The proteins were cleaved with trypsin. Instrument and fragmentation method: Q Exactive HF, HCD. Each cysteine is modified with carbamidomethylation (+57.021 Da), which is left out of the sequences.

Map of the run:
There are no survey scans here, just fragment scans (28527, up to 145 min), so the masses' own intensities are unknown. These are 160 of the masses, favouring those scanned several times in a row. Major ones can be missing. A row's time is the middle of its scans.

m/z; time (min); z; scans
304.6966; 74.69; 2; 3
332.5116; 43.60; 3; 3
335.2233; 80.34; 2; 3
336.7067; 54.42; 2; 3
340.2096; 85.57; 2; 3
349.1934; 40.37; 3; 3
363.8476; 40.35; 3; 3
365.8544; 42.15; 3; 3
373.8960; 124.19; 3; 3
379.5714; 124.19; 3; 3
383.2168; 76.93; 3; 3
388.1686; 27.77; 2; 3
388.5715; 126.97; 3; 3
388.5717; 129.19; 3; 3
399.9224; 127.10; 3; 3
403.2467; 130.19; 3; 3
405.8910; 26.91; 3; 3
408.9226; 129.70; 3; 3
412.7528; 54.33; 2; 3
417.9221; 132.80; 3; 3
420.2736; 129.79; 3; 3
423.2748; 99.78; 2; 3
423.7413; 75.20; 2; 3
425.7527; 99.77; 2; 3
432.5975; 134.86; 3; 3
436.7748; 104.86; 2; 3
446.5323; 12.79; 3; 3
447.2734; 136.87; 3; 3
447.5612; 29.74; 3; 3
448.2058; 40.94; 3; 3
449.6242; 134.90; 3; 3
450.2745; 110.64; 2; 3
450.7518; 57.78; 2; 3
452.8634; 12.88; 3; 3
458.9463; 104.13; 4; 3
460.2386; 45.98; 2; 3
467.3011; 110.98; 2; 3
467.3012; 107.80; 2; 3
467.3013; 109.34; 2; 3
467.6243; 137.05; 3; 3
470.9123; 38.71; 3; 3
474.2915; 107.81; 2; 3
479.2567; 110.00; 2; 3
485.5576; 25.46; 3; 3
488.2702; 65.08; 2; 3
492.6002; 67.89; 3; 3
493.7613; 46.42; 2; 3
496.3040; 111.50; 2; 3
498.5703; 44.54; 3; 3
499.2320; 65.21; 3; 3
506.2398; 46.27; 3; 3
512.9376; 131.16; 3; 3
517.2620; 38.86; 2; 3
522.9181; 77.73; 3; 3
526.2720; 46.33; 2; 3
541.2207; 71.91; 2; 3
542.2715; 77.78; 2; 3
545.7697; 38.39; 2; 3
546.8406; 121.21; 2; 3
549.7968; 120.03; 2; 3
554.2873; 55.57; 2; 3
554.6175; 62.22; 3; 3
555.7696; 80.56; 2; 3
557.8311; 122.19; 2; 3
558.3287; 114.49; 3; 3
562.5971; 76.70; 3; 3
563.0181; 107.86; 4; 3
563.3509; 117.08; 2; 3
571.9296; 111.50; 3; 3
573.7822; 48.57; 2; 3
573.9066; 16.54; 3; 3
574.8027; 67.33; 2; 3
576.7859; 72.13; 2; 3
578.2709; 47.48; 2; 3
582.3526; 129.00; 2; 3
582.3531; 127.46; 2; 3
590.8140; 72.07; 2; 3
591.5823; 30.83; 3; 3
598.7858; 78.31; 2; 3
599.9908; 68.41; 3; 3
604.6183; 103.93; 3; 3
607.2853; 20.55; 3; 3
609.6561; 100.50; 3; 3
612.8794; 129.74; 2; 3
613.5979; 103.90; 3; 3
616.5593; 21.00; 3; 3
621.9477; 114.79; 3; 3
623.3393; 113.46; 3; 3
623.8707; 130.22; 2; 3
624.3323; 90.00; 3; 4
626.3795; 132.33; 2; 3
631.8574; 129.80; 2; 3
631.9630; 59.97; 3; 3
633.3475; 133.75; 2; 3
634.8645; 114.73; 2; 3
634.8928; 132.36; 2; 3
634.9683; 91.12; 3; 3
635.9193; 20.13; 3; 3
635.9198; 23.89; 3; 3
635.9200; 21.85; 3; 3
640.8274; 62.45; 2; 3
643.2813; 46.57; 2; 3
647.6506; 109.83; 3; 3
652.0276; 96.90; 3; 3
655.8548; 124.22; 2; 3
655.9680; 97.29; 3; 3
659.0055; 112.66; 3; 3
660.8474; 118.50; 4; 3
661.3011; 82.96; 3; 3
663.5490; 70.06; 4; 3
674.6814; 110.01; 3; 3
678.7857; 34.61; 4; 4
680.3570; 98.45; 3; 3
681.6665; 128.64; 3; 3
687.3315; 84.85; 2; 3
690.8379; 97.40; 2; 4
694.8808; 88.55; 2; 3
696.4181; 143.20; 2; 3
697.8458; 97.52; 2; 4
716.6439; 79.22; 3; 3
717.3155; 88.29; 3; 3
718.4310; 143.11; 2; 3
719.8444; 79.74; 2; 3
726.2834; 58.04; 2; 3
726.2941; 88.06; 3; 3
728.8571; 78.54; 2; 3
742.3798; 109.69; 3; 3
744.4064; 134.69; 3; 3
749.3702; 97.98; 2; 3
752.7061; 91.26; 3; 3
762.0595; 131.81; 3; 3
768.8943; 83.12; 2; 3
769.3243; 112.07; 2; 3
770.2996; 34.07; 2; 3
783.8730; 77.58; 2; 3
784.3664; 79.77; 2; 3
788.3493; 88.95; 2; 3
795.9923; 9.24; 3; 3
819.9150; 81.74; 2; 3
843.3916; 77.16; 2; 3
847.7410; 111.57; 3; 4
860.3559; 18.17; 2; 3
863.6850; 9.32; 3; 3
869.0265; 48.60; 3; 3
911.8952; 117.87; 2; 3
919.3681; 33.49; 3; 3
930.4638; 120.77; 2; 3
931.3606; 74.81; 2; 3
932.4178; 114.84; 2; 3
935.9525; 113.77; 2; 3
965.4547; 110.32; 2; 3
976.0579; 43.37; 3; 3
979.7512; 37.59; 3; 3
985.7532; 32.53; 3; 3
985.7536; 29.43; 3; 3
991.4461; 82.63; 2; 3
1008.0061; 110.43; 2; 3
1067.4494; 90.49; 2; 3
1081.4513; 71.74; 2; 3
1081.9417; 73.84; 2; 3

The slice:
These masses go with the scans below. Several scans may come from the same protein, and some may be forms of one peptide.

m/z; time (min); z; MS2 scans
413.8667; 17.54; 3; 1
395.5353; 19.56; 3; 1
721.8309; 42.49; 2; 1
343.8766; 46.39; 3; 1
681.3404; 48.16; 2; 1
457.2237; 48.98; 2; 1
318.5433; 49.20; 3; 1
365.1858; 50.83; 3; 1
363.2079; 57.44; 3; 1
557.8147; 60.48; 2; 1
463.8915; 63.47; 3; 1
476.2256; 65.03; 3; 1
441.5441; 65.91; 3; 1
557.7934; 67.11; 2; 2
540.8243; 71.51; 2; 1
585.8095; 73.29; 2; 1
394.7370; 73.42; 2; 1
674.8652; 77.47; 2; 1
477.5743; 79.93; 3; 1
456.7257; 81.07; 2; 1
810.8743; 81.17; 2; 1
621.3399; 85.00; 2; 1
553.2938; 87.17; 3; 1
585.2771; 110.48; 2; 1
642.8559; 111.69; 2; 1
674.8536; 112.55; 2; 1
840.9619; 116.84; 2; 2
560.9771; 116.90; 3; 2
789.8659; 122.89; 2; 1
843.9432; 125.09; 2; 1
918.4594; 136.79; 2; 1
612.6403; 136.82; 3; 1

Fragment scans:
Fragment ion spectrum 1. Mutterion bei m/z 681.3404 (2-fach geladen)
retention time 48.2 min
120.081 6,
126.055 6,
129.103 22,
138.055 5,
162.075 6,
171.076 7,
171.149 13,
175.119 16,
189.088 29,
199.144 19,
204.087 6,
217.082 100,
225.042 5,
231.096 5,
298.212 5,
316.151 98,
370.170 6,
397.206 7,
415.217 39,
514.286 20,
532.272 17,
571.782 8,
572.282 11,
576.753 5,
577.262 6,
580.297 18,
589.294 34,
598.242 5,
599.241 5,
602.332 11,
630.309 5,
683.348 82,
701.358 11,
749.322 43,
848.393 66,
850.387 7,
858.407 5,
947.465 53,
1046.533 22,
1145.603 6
Identified fragments:
mz,ion
532.272,y6
589.294,y7
749.322,y8
848.393,y9
947.465,y10
1046.533,y11
1145.603,y12
217.082,b2
316.151,b3
415.217,b4
514.286,b5
129.103,y1-H2O
397.206,b4-H2O
189.088,a2
171.149,int. VV-CO
199.144,int. VV
298.212,int. VVV
Suggested sequence: SEVVVVCGPSGSGK
Confidence in the match: 99%

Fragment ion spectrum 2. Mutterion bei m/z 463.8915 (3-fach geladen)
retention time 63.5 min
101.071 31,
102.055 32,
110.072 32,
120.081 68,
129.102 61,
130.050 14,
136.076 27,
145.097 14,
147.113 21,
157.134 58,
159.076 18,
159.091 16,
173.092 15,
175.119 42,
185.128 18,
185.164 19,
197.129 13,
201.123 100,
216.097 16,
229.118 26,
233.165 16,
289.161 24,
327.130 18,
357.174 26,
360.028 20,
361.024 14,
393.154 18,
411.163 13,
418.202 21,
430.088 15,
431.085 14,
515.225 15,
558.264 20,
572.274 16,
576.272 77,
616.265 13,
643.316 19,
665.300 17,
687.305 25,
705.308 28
Identified fragments:
mz,ion
175.119,y1
289.161,y2
418.202,y3
576.272,y5
705.308,y6
229.118,b2
357.174,b3
572.274,b5
558.264,y5-H2O
687.305,y6-H2O
201.123,a2
101.071,imm(Q)
102.055,imm(E)
Suggested sequence: DLQSQLEGTENR
Confidence in the match: 99%

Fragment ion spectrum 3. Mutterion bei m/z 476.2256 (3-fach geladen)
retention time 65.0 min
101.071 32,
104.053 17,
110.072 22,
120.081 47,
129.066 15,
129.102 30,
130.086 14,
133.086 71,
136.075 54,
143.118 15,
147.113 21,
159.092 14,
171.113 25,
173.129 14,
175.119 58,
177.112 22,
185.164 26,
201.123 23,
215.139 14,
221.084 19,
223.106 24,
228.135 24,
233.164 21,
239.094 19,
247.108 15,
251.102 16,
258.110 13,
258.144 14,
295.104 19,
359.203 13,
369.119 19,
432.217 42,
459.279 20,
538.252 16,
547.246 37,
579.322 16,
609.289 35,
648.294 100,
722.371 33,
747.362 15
Identified fragments:
mz,ion
175.119,y1
432.217,y3
547.246,y4
648.294,y5
747.362,y6
101.071,a1
258.144,int. SGL
104.053,imm(M)
136.075,imm(Y)
Suggested sequence: QYMSGLVTDQER
Confidence in the match: 90%

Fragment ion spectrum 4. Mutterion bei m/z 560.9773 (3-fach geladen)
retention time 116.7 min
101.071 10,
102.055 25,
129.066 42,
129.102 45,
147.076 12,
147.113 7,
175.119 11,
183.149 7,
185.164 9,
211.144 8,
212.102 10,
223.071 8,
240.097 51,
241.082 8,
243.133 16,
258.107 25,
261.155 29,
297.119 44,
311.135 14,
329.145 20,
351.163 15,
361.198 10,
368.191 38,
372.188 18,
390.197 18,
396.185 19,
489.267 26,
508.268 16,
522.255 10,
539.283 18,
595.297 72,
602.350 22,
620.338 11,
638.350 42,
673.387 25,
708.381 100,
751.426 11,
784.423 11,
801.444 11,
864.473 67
Identified fragments:
mz,ion
147.113,y1
261.155,y2
390.197,y3
489.267,y4
602.350,y5
673.387,y6
801.444,y7
258.107,b2
329.145,b3
539.283,b5
638.350,b6
751.426,b7
129.102,y1-H2O
372.188,y3-H2O
784.423,y7-NH3
240.097,b2-H2O
241.082,b2-NH3
311.135,b3-H2O
522.255,b5-NH3
620.338,b6-H2O
101.071,a1
183.149,int. PL-CO
211.144,int. PL
243.133,int. LE
102.055,imm(E)
Suggested sequence: QEAPLVLEQALVENK
Confidence in the match: 99%
Looks chimeric with: EQGVLSFWR [z=2] - y1 175.119, y2 361.198, y3 508.268, y4 595.297, y5 708.381, y7 864.473

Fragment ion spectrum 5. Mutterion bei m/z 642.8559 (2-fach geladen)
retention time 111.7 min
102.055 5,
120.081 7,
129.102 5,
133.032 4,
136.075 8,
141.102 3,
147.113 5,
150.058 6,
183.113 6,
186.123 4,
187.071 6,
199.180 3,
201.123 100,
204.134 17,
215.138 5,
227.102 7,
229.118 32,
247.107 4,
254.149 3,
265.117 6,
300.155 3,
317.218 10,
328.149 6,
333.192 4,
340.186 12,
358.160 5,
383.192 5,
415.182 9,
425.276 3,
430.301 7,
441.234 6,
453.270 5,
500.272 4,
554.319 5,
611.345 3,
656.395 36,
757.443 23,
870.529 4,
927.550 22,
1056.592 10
Identified fragments:
mz,ion
147.113,y1
204.134,y2
317.218,y3
430.301,y4
656.395,y6
757.443,y7
870.529,y8
927.550,y9
1056.592,y10
229.118,b2
358.160,b3
415.182,b4
129.102,y1-H2O
186.123,y2-H2O
201.123,a2
187.071,int. EG
215.138,int. LT
227.102,int. PE
300.155,int. LEG
328.149,int. TPE
340.186,int. PEL
441.234,int. LTPE
453.270,int. PELI
102.055,imm(E)
Suggested sequence: DLEGLTPELIGK
Confidence in the match: 99%

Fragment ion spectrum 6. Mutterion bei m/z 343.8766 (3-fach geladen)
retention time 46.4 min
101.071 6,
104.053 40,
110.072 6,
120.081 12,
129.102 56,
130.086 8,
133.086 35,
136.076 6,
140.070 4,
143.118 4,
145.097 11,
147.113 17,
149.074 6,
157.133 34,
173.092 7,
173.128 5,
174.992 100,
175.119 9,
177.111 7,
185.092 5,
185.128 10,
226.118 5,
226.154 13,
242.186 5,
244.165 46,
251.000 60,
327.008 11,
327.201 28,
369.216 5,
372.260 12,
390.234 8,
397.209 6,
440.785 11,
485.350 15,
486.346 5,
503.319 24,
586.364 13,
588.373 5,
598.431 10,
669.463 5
Identified fragments:
mz,ion
147.113,y1
244.165,y2
372.260,y3
485.350,y4
598.431,y5
669.463,y6
129.102,y1-H2O
130.086,y1-NH3
226.154,y2-H2O
440.785,y8-H2O^2
101.071,imm(Q)
104.053,imm(M)
Suggested sequence: MQTALLKPK
Confidence in the match: 99%

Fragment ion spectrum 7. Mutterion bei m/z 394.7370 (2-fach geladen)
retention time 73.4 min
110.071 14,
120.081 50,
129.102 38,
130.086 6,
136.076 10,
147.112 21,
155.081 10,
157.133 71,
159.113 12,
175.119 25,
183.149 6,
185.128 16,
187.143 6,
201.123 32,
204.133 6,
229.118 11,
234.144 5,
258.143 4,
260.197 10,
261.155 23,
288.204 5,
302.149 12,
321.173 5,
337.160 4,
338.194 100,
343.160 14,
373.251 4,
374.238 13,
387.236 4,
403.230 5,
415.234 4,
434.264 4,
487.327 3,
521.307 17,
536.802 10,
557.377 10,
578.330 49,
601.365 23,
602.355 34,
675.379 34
Identified fragments:
mz,ion
147.112,y1
204.133,y2
261.155,y3
374.238,y4
521.307,y5
578.330,y6
675.379,y7
338.194,y7^2
415.234,b4
129.102,y1-H2O
130.086,y1-NH3
183.149,a2
387.236,a4
155.081,int. PG
302.149,int. PGF
120.081,imm(F)
Suggested sequence: LPGFIGGK
Confidence in the match: 99%

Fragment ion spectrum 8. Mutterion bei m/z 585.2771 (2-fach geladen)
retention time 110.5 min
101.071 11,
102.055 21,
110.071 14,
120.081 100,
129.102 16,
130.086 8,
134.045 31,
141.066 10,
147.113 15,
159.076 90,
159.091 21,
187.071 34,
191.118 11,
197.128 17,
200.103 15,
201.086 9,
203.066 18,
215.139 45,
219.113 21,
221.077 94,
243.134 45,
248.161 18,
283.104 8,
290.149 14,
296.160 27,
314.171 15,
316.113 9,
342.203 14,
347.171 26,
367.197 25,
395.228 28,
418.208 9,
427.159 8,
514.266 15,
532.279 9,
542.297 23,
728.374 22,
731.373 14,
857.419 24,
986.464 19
Identified fragments:
mz,ion
134.045,y1
221.077,y2
243.134,b2
314.171,b3
532.279,b5
731.373,b7
203.066,y2-H2O
296.160,b3-H2O
367.197,b4-H2O
514.266,b5-H2O
102.055,a1
215.139,a2
141.066,int. AS-H2O
159.076,int. AS
191.118,int. AF-CO
200.103,int. AQ
219.113,int. AF
290.149,int. AAF
347.171,int. FAQ
418.208,int. AFAQ
101.071,imm(Q)
120.081,imm(F)
Suggested sequence: ELAAFAQFASD
Confidence in the match: 99%

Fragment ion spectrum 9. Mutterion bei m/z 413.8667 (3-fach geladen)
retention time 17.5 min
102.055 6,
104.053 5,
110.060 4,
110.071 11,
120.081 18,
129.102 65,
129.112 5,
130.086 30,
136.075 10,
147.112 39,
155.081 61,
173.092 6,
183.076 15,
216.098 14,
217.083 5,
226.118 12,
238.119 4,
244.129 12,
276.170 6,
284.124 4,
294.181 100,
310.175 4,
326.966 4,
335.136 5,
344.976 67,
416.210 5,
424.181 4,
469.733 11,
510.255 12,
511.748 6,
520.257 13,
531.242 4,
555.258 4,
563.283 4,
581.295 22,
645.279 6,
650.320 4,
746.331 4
Identified fragments:
mz,ion
147.112,y1
294.181,y2
510.255,y4
581.295,y5
469.733,y8^2
520.257,y9^2
129.102,y1-H2O
130.086,y1-NH3
276.170,y2-H2O
563.283,y5-H2O
511.748,y9-NH3^2
183.076,b2-H2O
284.124,b3-H2O
102.055,a1
173.092,a2
216.098,int. TN
217.083,int. TD
244.129,int. DK
120.081,imm(F)
Suggested sequence: EATNDKATDFK
Confidence in the match: 99%

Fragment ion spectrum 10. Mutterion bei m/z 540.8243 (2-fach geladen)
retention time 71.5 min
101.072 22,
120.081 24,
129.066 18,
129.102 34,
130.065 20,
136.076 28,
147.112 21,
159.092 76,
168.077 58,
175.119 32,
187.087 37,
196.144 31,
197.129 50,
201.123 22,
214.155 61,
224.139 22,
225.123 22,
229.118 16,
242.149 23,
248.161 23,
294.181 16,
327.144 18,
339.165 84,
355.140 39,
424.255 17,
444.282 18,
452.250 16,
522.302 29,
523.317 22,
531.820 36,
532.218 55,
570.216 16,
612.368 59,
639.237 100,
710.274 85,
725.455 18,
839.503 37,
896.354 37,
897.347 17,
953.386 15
Identified fragments:
mz,ion
147.112,y1
248.161,y2
444.282,y4
612.368,y6
725.455,y7
839.503,y8
242.149,b2
129.102,y1-H2O
523.317,y5-H2O
224.139,b2-H2O
225.123,b2-NH3
339.165,b3-NH3
452.250,b4-NH3
522.302,b5-H2O
101.072,a1
214.155,a2
531.820,prec-H2O^2
294.181,int. PPV
Suggested sequence: QLNLAPPVTK
Confidence in the match: 99%

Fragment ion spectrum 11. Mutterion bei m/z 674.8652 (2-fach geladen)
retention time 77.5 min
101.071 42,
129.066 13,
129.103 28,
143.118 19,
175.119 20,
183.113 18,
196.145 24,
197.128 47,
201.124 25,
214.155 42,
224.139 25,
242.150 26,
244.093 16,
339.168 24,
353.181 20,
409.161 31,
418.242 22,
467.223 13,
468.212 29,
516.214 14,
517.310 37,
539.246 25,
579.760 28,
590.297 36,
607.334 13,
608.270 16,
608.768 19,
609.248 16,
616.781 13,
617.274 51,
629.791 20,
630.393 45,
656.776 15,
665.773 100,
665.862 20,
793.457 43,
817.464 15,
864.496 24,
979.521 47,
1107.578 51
Identified fragments:
mz,ion
175.119,y1
418.242,y4
517.310,y5
630.393,y6
793.457,y7
864.496,y8
979.521,y9
1107.578,y10
242.150,b2
224.139,b2-H2O
353.181,b3-NH3
467.223,b4-H2O
468.212,b4-NH3
539.246,b5-NH3
101.071,a1
214.155,a2
665.862,prec-H2O^2
244.093,int. QD
Suggested sequence: QLQDAYIVAATR
Confidence in the match: 99%

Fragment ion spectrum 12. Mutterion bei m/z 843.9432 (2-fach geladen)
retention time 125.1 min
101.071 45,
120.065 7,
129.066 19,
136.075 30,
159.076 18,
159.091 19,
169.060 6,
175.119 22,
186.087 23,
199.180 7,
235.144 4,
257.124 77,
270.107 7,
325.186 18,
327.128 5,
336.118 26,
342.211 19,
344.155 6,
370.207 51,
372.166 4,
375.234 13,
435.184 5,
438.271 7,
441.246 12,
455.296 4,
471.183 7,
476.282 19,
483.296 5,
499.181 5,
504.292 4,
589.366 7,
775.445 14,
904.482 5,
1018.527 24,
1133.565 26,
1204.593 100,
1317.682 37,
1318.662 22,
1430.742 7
Identified fragments:
mz,ion
175.119,y1
375.234,y3
476.282,y4
589.366,y5
775.445,y6
904.482,y7
1018.527,y8
1133.565,y9
1204.593,y10
1317.682,y11
129.066,b2
257.124,b3
370.207,b4
483.296,b5
101.071,a2
342.211,a4
455.296,a5
186.087,int. GQ
159.091,imm(W)
Suggested sequence: AGQLIADNEWLTSIR
Confidence in the match: 99%

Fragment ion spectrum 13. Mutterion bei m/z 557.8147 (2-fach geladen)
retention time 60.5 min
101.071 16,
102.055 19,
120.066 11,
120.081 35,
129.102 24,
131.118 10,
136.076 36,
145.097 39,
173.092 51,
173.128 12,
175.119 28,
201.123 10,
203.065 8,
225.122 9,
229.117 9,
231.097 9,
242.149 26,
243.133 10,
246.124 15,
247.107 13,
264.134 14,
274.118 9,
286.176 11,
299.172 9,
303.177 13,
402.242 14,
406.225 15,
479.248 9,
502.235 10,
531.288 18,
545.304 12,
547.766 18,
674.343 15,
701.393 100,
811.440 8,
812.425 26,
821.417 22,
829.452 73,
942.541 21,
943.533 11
Identified fragments:
mz,ion
175.119,y1
303.177,y2
402.242,y3
531.288,y4
701.393,y6
829.452,y7
942.541,y8
173.092,b2
286.176,b3
811.440,y7-H2O
812.425,y7-NH3
406.225,y7-H2O^2
145.097,a2
201.123,int. EV-CO
225.122,int. LE-H2O
229.117,int. EV
242.149,int. IQ
243.133,int. LE
299.172,int. IQG
101.071,imm(Q)
102.055,imm(E)
Suggested sequence: TAIQGLEVQR
Confidence in the match: 99%

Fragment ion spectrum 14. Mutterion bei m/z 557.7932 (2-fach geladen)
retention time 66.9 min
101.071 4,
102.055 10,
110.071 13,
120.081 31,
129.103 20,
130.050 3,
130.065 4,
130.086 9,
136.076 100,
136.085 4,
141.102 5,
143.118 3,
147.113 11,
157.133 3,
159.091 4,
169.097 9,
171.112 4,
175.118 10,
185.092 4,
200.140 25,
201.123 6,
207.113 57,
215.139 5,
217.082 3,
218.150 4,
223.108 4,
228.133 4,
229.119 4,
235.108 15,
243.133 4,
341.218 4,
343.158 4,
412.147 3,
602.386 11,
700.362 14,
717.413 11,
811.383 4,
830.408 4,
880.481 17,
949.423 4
Identified fragments:
mz,ion
147.113,y1
218.150,y2
602.386,y6
717.413,y7
880.481,y8
235.108,b2
129.103,y1-H2O
130.086,y1-NH3
200.140,y2-H2O
201.123,y2-NH3
207.113,a2
143.118,int. VA-CO
171.112,int. VA
217.082,int. DT
136.076,imm(Y)
Suggested sequence: YAYDTVALAK
Confidence in the match: 99%

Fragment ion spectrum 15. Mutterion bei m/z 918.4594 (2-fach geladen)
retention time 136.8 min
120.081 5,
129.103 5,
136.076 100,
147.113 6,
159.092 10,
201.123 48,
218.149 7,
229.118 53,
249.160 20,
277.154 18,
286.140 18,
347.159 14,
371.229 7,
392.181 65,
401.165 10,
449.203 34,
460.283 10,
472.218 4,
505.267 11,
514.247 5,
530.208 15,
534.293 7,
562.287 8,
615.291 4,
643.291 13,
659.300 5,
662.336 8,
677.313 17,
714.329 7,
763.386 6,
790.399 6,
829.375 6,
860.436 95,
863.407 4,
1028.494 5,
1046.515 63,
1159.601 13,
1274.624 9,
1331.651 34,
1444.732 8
Identified fragments:
mz,ion
147.113,y1
218.149,y2
662.336,y6
763.386,y7
860.436,y8
1046.515,y9
1159.601,y10
1274.624,y11
1331.651,y12
1444.732,y13
229.118,b2
392.181,b3
505.267,b4
562.287,b5
677.313,b6
790.399,b7
129.103,y1-H2O
1028.494,y9-H2O
659.300,b6-H2O
201.123,a2
534.293,a5
249.160,int. IY-CO
277.154,int. IY
286.140,int. LGD
401.165,int. PTSD
449.203,int. YLGD
472.218,int. GDIW
530.208,int. PTSDE
643.291,int. PTSDEI
136.076,imm(Y)
159.092,imm(W)
Suggested sequence: DIYLGDIWPTSDEIAK
Confidence in the match: 99%

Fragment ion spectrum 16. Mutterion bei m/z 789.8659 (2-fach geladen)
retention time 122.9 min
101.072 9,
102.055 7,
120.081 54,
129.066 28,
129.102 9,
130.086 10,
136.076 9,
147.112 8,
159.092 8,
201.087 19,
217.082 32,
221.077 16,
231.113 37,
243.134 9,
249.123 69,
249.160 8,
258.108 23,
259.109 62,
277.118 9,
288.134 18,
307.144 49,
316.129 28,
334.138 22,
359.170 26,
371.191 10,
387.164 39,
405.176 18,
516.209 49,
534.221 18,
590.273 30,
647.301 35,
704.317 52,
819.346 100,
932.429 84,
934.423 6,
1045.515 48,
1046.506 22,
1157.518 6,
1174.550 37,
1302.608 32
Identified fragments:
mz,ion
147.112,y1
307.144,y2
590.273,y4
704.317,y6
819.346,y7
1045.515,y9
1174.550,y10
1302.608,y12
277.118,b2
334.138,b3
405.176,b4
534.221,b5
647.301,b6
932.429,b9
129.102,y1-H2O
130.086,y1-NH3
1157.518,y10-NH3
259.109,b2-H2O
316.129,b3-H2O
387.164,b4-H2O
516.209,b5-H2O
102.055,a1
249.123,a2
101.072,int. GA-CO
129.066,int. GA
201.087,int. AE
243.134,int. EL
258.108,int. GAE
371.191,int. GAEL
120.081,imm(F)
159.092,imm(W)
Suggested sequence: EFGAELIDGGPWCK
Confidence in the match: 99%

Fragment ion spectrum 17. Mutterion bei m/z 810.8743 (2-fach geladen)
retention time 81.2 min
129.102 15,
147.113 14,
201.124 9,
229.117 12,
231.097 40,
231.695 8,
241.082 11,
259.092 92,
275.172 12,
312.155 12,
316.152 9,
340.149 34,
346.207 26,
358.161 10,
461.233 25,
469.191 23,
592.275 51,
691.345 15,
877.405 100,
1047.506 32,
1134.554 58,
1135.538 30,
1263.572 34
Identified fragments:
mz,ion
147.113,y1
275.172,y2
346.207,y3
461.233,y4
592.275,y5
691.345,y6
877.405,y8
1047.506,y10
1134.554,y11
1263.572,y12
259.092,b2
358.161,b3
129.102,y1-H2O
241.082,b2-H2O
340.149,b3-H2O
469.191,b4-H2O
231.097,a2
201.124,int. EV-CO
229.117,int. EV
316.152,int. VES
Suggested sequence: EEVESGLGEVMDAQK
Confidence in the match: 99%

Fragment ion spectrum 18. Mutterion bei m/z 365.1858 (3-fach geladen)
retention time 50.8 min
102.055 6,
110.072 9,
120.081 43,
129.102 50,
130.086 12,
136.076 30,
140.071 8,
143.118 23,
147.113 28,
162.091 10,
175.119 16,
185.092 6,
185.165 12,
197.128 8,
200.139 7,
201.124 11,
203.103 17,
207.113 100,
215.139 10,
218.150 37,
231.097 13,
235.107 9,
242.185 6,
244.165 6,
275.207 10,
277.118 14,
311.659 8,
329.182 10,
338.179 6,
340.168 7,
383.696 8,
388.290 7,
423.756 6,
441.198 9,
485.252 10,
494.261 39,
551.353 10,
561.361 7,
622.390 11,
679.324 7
Identified fragments:
mz,ion
175.119,y1
338.179,y2
485.252,y3
311.659,y4^2
679.324,y5
340.168,y5^2
441.198,y7^2
185.165,a2
110.072,imm(H)
120.081,imm(F)
136.076,imm(Y)
Suggested sequence: VLSDGHFYR
Confidence in the match: 99%

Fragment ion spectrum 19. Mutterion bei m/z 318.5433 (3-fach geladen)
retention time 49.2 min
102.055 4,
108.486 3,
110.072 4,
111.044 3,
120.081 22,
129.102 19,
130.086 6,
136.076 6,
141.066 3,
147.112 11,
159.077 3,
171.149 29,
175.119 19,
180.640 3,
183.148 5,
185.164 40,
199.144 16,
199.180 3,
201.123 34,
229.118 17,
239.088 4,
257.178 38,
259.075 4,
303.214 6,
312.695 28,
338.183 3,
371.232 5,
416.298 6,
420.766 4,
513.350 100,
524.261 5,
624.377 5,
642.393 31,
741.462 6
Identified fragments:
mz,ion
175.119,y1
303.214,y2
416.298,y3
513.350,y4
257.178,y4^2
642.393,y5
741.462,y6
371.232,y6^2
420.766,y7^2
624.377,y5-H2O
312.695,y5-H2O^2
185.164,a2
171.149,int. VV-CO
199.144,int. VV
201.123,int. VE-CO
229.118,int. VE
102.055,imm(E)
Suggested sequence: LVVEPIKR
Confidence in the match: 99%

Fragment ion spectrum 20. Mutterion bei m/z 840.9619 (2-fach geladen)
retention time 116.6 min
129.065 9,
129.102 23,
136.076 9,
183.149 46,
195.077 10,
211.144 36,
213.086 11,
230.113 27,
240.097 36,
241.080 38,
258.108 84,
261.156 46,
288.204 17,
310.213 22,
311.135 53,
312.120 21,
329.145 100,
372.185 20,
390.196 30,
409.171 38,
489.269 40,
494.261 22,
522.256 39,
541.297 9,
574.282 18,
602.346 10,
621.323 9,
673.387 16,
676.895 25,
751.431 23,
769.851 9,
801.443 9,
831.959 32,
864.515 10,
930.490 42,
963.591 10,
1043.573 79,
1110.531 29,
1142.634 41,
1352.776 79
Same neutral mass as scan 4, in a different charge state and at about the same time. The peaks in common include scan 4's b3, b7, y2, y3, y4, y5, y6 and y7.
Identified fragments:
mz,ion
261.156,y2
390.196,y3
489.269,y4
602.346,y5
673.387,y6
801.443,y7
930.490,y8
1043.573,y9
1142.634,y10
1352.776,y12
676.895,y12^2
258.108,b2
329.145,b3
751.431,b7
129.102,y1-H2O
372.185,y3-H2O
240.097,b2-H2O
241.080,b2-NH3
311.135,b3-H2O
312.120,b3-NH3
409.171,b4-NH3
522.256,b5-NH3
621.323,b6-NH3
230.113,a2
831.959,prec-H2O^2
183.149,int. PL-CO
211.144,int. PL
310.213,int. PLV
Suggested sequence: QEAPLVLEQALVENK
Confidence in the match: 99%

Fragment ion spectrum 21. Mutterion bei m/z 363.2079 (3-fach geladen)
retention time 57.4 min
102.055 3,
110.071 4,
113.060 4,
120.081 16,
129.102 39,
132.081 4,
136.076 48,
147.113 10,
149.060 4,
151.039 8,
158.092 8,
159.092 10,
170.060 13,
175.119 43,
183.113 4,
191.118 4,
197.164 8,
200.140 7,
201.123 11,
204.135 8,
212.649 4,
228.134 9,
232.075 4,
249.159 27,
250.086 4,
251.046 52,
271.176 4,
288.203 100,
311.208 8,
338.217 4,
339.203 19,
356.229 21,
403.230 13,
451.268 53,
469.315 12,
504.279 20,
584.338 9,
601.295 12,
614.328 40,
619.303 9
Identified fragments:
mz,ion
175.119,y1
288.203,y2
403.230,y3
504.279,y4
619.303,y5
356.229,b3
469.315,b4
584.338,b5
158.092,y1-NH3
271.176,y2-NH3
601.295,y5-H2O
338.217,b3-H2O
339.203,b3-NH3
200.140,int. IN-CO
228.134,int. IN
Suggested sequence: KINIDTDIR
Confidence in the match: 99%

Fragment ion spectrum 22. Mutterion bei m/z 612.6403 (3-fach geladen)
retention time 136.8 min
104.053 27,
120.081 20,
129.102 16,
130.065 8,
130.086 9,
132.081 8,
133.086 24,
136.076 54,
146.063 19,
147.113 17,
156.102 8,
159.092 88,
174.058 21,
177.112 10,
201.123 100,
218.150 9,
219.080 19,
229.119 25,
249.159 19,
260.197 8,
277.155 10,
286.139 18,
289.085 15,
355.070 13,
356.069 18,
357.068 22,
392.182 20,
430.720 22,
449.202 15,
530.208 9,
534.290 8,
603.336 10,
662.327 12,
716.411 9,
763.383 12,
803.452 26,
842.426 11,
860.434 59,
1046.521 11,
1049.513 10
The same neutral mass as scan 15, in a different charge state and at about the same time. Shared peaks include scan 15's b2, b3, y1, y2, y7, y8 and y9.
Identified fragments:
mz,ion
147.113,y1
218.150,y2
763.383,y7
860.434,y8
430.720,y8^2
1046.521,y9
229.119,b2
392.182,b3
129.102,y1-H2O
130.086,y1-NH3
842.426,y8-H2O
201.123,a2
249.159,int. IY-CO
277.155,int. IY
286.139,int. LGD
449.202,int. YLGD
530.208,int. PTSDE
136.076,imm(Y)
159.092,imm(W)
Suggested sequence: DIYLGDIWPTSDEIAK
Confidence in the match: 99%

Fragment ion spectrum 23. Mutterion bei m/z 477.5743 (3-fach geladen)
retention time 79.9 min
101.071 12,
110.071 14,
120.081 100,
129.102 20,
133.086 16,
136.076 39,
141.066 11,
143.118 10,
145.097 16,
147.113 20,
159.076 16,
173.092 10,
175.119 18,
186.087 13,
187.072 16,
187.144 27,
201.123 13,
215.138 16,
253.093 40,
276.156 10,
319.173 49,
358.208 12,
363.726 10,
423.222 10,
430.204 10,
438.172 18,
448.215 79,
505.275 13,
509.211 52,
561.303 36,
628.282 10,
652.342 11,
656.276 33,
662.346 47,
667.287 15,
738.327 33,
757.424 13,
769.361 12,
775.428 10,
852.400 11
Identified fragments:
mz,ion
175.119,y1
319.173,y3
448.215,y4
561.303,y5
662.346,y6
775.428,y7
253.093,b2
438.172,b4
509.211,b5
656.276,b6
769.361,b7
430.204,y4-H2O
757.424,y7-H2O
852.400,b8-H2O
628.282,a6
186.087,int. GQ
187.144,int. LT-CO
215.138,int. LT
101.071,imm(Q)
110.071,imm(H)
120.081,imm(F)
Suggested sequence: DHGQAFLTLESGR
Confidence in the match: 99%

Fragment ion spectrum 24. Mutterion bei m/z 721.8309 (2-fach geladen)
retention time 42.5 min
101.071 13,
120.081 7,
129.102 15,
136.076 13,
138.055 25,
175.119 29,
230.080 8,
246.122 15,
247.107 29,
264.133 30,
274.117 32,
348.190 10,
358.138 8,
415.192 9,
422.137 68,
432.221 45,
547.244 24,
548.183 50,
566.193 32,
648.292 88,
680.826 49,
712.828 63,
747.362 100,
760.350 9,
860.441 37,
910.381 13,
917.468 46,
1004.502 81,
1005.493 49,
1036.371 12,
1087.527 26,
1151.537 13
Relative to scan 3, the neutral mass is about 15.99 Da heavier. The peaks in common include that scan's y1, y3, y4, y5 and y6.
Identified fragments:
mz,ion
175.119,y1
432.221,y3
547.244,y4
648.292,y5
747.362,y6
860.441,y7
917.468,y8
1004.502,y9
1151.537,y10
415.192,y3-NH3
274.117,b2-H2O
422.137,b3-NH3
566.193,b5-NH3
101.071,a1
264.133,a2
712.828,prec-H2O^2
136.076,imm(Y)
Suggested sequence: QYM[Oxidation]SGLVTDQER
Confidence in the match: 99%

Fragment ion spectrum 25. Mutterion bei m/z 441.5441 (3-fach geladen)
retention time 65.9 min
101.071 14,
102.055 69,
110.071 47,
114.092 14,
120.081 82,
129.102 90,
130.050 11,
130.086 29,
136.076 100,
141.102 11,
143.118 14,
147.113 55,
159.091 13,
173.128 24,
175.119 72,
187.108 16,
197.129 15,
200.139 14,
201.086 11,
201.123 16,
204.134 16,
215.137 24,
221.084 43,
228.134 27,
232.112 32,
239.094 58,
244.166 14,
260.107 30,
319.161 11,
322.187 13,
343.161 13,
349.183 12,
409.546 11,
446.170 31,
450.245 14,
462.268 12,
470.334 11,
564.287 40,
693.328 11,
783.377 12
Identified fragments:
mz,ion
175.119,y1
322.187,y2
450.245,y3
564.287,y4
693.328,y5
260.107,b2
446.170,b4
232.112,a2
101.071,imm(Q)
102.055,imm(E)
120.081,imm(F)
Suggested sequence: CVGELAENQFR
Confidence in the match: 99%

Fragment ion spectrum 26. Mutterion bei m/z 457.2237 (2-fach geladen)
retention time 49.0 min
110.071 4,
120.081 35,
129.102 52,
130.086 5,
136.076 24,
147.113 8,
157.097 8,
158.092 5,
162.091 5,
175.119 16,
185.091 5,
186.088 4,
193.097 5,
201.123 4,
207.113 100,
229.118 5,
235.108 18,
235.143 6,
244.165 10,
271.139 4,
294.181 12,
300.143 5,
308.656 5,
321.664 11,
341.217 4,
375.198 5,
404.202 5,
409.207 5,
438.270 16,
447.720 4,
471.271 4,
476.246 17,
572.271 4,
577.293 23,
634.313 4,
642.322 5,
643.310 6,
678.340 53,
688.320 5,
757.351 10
Identified fragments:
mz,ion
147.113,y1
294.181,y2
409.207,y3
572.271,y4
643.310,y5
757.351,y6
157.097,b2
271.139,b3
130.086,y1-NH3
129.102,a2
120.081,imm(F)
136.076,imm(Y)
Suggested sequence: GVNAYDFK
Confidence in the match: 99%

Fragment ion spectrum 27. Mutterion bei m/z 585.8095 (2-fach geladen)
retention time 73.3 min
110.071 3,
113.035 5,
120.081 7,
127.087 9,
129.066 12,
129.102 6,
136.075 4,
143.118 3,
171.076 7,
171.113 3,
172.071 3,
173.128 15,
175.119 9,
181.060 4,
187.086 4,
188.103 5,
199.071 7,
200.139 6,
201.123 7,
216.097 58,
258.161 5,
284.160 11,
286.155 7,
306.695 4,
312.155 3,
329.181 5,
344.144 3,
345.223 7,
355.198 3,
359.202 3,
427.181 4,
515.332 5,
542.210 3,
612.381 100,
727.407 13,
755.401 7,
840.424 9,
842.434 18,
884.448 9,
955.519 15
Identified fragments:
mz,ion
175.119,y1
345.223,y3
515.332,y5
612.381,y6
306.695,y6^2
727.407,y7
842.434,y8
955.519,y9
216.097,b2
329.181,b3
199.071,b2-NH3
312.155,b3-NH3
427.181,b4-NH3
542.210,b5-NH3
188.103,a2
143.118,int. GI-CO
171.113,int. GI
344.144,int. LDD
Suggested sequence: TNLDDPGIGLR
Confidence in the match: 99%

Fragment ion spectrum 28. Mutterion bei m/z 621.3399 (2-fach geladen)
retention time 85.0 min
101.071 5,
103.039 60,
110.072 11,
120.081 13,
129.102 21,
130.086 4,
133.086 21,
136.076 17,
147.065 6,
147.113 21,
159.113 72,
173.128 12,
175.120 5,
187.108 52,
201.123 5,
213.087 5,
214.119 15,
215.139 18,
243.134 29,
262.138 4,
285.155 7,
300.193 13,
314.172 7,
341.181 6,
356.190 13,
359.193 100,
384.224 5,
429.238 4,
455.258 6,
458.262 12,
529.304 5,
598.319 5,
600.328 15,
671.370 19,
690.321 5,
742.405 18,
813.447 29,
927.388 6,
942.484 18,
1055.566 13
Identified fragments:
mz,ion
529.304,y5
600.328,y6
671.370,y7
742.405,y8
813.447,y9
942.484,y10
1055.566,y11
187.108,b2
300.193,b3
429.238,b4
201.123,y2-NH3
159.113,a2
214.119,int. AAA
285.155,int. AAAA
314.172,int. LEA
341.181,int. PDK
Suggested sequence: SVLEAAAAVPDKA
Confidence in the match: 99%

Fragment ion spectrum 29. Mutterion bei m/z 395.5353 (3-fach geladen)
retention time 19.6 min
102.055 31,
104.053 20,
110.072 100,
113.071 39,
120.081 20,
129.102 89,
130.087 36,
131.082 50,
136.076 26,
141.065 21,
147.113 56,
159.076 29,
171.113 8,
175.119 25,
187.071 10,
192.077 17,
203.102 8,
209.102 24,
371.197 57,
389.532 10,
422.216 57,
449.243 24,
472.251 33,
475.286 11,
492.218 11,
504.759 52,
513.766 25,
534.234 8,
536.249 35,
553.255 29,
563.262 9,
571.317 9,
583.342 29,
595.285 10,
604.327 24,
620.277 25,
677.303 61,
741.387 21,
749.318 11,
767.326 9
Identified fragments:
mz,ion
147.113,y1
475.286,y4
604.327,y5
741.387,y6
371.197,y6^2
449.243,y8^2
513.766,y9^2
159.076,b2
129.102,y1-H2O
130.087,y1-NH3
504.759,y9-H2O^2
141.065,b2-H2O
563.262,b6-H2O
131.082,a2
389.532,prec-H2O^3
187.071,int. EG
102.055,imm(E)
110.072,imm(H)
Suggested sequence: GTEGVHETNLK
Confidence in the match: 99%

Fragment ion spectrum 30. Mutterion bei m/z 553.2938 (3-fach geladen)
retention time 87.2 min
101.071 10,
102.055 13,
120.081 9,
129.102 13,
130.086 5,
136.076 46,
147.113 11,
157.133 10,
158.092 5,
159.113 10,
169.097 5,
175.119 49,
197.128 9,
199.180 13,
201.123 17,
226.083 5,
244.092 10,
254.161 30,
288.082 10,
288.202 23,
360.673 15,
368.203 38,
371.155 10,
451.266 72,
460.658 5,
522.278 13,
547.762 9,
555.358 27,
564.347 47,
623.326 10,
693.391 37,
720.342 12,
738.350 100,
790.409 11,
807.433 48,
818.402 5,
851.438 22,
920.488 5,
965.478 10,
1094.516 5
Identified fragments:
mz,ion
175.119,y1
288.202,y2
451.266,y3
564.347,y4
693.391,y5
807.433,y6
254.161,b2
368.203,b3
522.278,b5
623.326,b6
738.350,b7
851.438,b8
965.478,b9
1094.516,b10
547.762,b10^2
158.092,y1-NH3
790.409,y6-NH3
720.342,b7-H2O
360.673,b7-H2O^2
226.083,int. NE-H2O
244.092,int. NE
371.155,int. PGTD
102.055,imm(E)
136.076,imm(Y)
Suggested sequence: RPNPGTDLNELYLR
Confidence in the match: 99%

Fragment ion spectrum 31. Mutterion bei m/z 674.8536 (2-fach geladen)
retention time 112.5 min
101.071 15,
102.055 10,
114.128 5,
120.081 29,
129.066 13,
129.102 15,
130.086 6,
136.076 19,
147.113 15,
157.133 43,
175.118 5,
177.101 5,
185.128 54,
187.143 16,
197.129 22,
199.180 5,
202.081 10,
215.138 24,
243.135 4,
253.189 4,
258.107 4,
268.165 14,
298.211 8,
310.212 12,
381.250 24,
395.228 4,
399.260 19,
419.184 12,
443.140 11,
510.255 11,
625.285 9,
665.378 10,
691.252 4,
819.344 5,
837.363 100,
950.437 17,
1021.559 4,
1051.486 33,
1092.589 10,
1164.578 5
Identified fragments:
mz,ion
147.113,y1
395.228,y3
510.255,y4
625.285,y5
837.363,y7
419.184,y7^2
950.437,y8
1051.486,y9
1164.578,y10
185.128,b2
298.211,b3
399.260,b4
129.102,y1-H2O
130.086,y1-NH3
819.344,y7-H2O
381.250,b4-H2O
157.133,a2
187.143,int. IT-CO
197.129,int. IT-H2O
215.138,int. IT
443.140,int. PDDD
691.252,int. PDDDTF
120.081,imm(F)
Suggested sequence: ALITLPDDDTFK
Confidence in the match: 99%

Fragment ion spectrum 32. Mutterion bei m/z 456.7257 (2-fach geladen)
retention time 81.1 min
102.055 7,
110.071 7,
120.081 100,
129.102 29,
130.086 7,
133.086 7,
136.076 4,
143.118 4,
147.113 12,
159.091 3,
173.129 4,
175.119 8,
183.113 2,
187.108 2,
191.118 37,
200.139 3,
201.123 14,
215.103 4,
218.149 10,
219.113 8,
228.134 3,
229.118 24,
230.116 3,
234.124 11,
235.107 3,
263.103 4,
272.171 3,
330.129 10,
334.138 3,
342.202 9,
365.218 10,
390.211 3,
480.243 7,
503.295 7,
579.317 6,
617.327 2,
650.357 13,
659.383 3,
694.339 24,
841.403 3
Identified fragments:
mz,ion
147.113,y1
218.149,y2
365.218,y3
480.243,y4
579.317,y5
694.339,y6
841.403,y7
219.113,b2
334.138,b3
129.102,y1-H2O
130.086,y1-NH3
200.139,y2-H2O
201.123,y2-NH3
191.118,a2
187.108,int. DV-CO
215.103,int. DV
235.107,int. FD-CO
263.103,int. FD
330.129,int. DVD
120.081,imm(F)
Suggested sequence: AFDVDFAK
Confidence in the match: 99%

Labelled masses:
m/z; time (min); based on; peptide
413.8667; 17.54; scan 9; EATNDKATDFK
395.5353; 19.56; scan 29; GTEGVHETNLK
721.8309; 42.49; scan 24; QYM[Oxidation]SGLVTDQER
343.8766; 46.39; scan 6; MQTALLKPK
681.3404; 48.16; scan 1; SEVVVVCGPSGSGK
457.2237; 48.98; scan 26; GVNAYDFK
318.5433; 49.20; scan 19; LVVEPIKR
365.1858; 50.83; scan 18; VLSDGHFYR
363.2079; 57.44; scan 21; KINIDTDIR
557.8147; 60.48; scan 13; TAIQGLEVQR
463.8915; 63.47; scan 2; DLQSQLEGTENR
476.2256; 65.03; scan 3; QYMSGLVTDQER
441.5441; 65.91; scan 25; CVGELAENQFR
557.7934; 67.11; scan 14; YAYDTVALAK
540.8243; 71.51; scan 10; QLNLAPPVTK
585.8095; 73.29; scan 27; TNLDDPGIGLR
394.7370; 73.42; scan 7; LPGFIGGK
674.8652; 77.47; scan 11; QLQDAYIVAATR
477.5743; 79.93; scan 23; DHGQAFLTLESGR
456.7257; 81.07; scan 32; AFDVDFAK
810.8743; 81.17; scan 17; EEVESGLGEVMDAQK
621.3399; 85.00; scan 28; SVLEAAAAVPDKA
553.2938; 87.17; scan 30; RPNPGTDLNELYLR
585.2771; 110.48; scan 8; ELAAFAQFASD
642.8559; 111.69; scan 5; DLEGLTPELIGK
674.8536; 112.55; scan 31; ALITLPDDDTFK
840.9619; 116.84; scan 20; QEAPLVLEQALVENK
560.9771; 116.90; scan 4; QEAPLVLEQALVENK
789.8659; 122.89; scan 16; EFGAELIDGGPWCK
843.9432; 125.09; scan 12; AGQLIADNEWLTSIR
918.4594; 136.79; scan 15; DIYLGDIWPTSDEIAK
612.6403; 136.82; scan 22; DIYLGDIWPTSDEIAK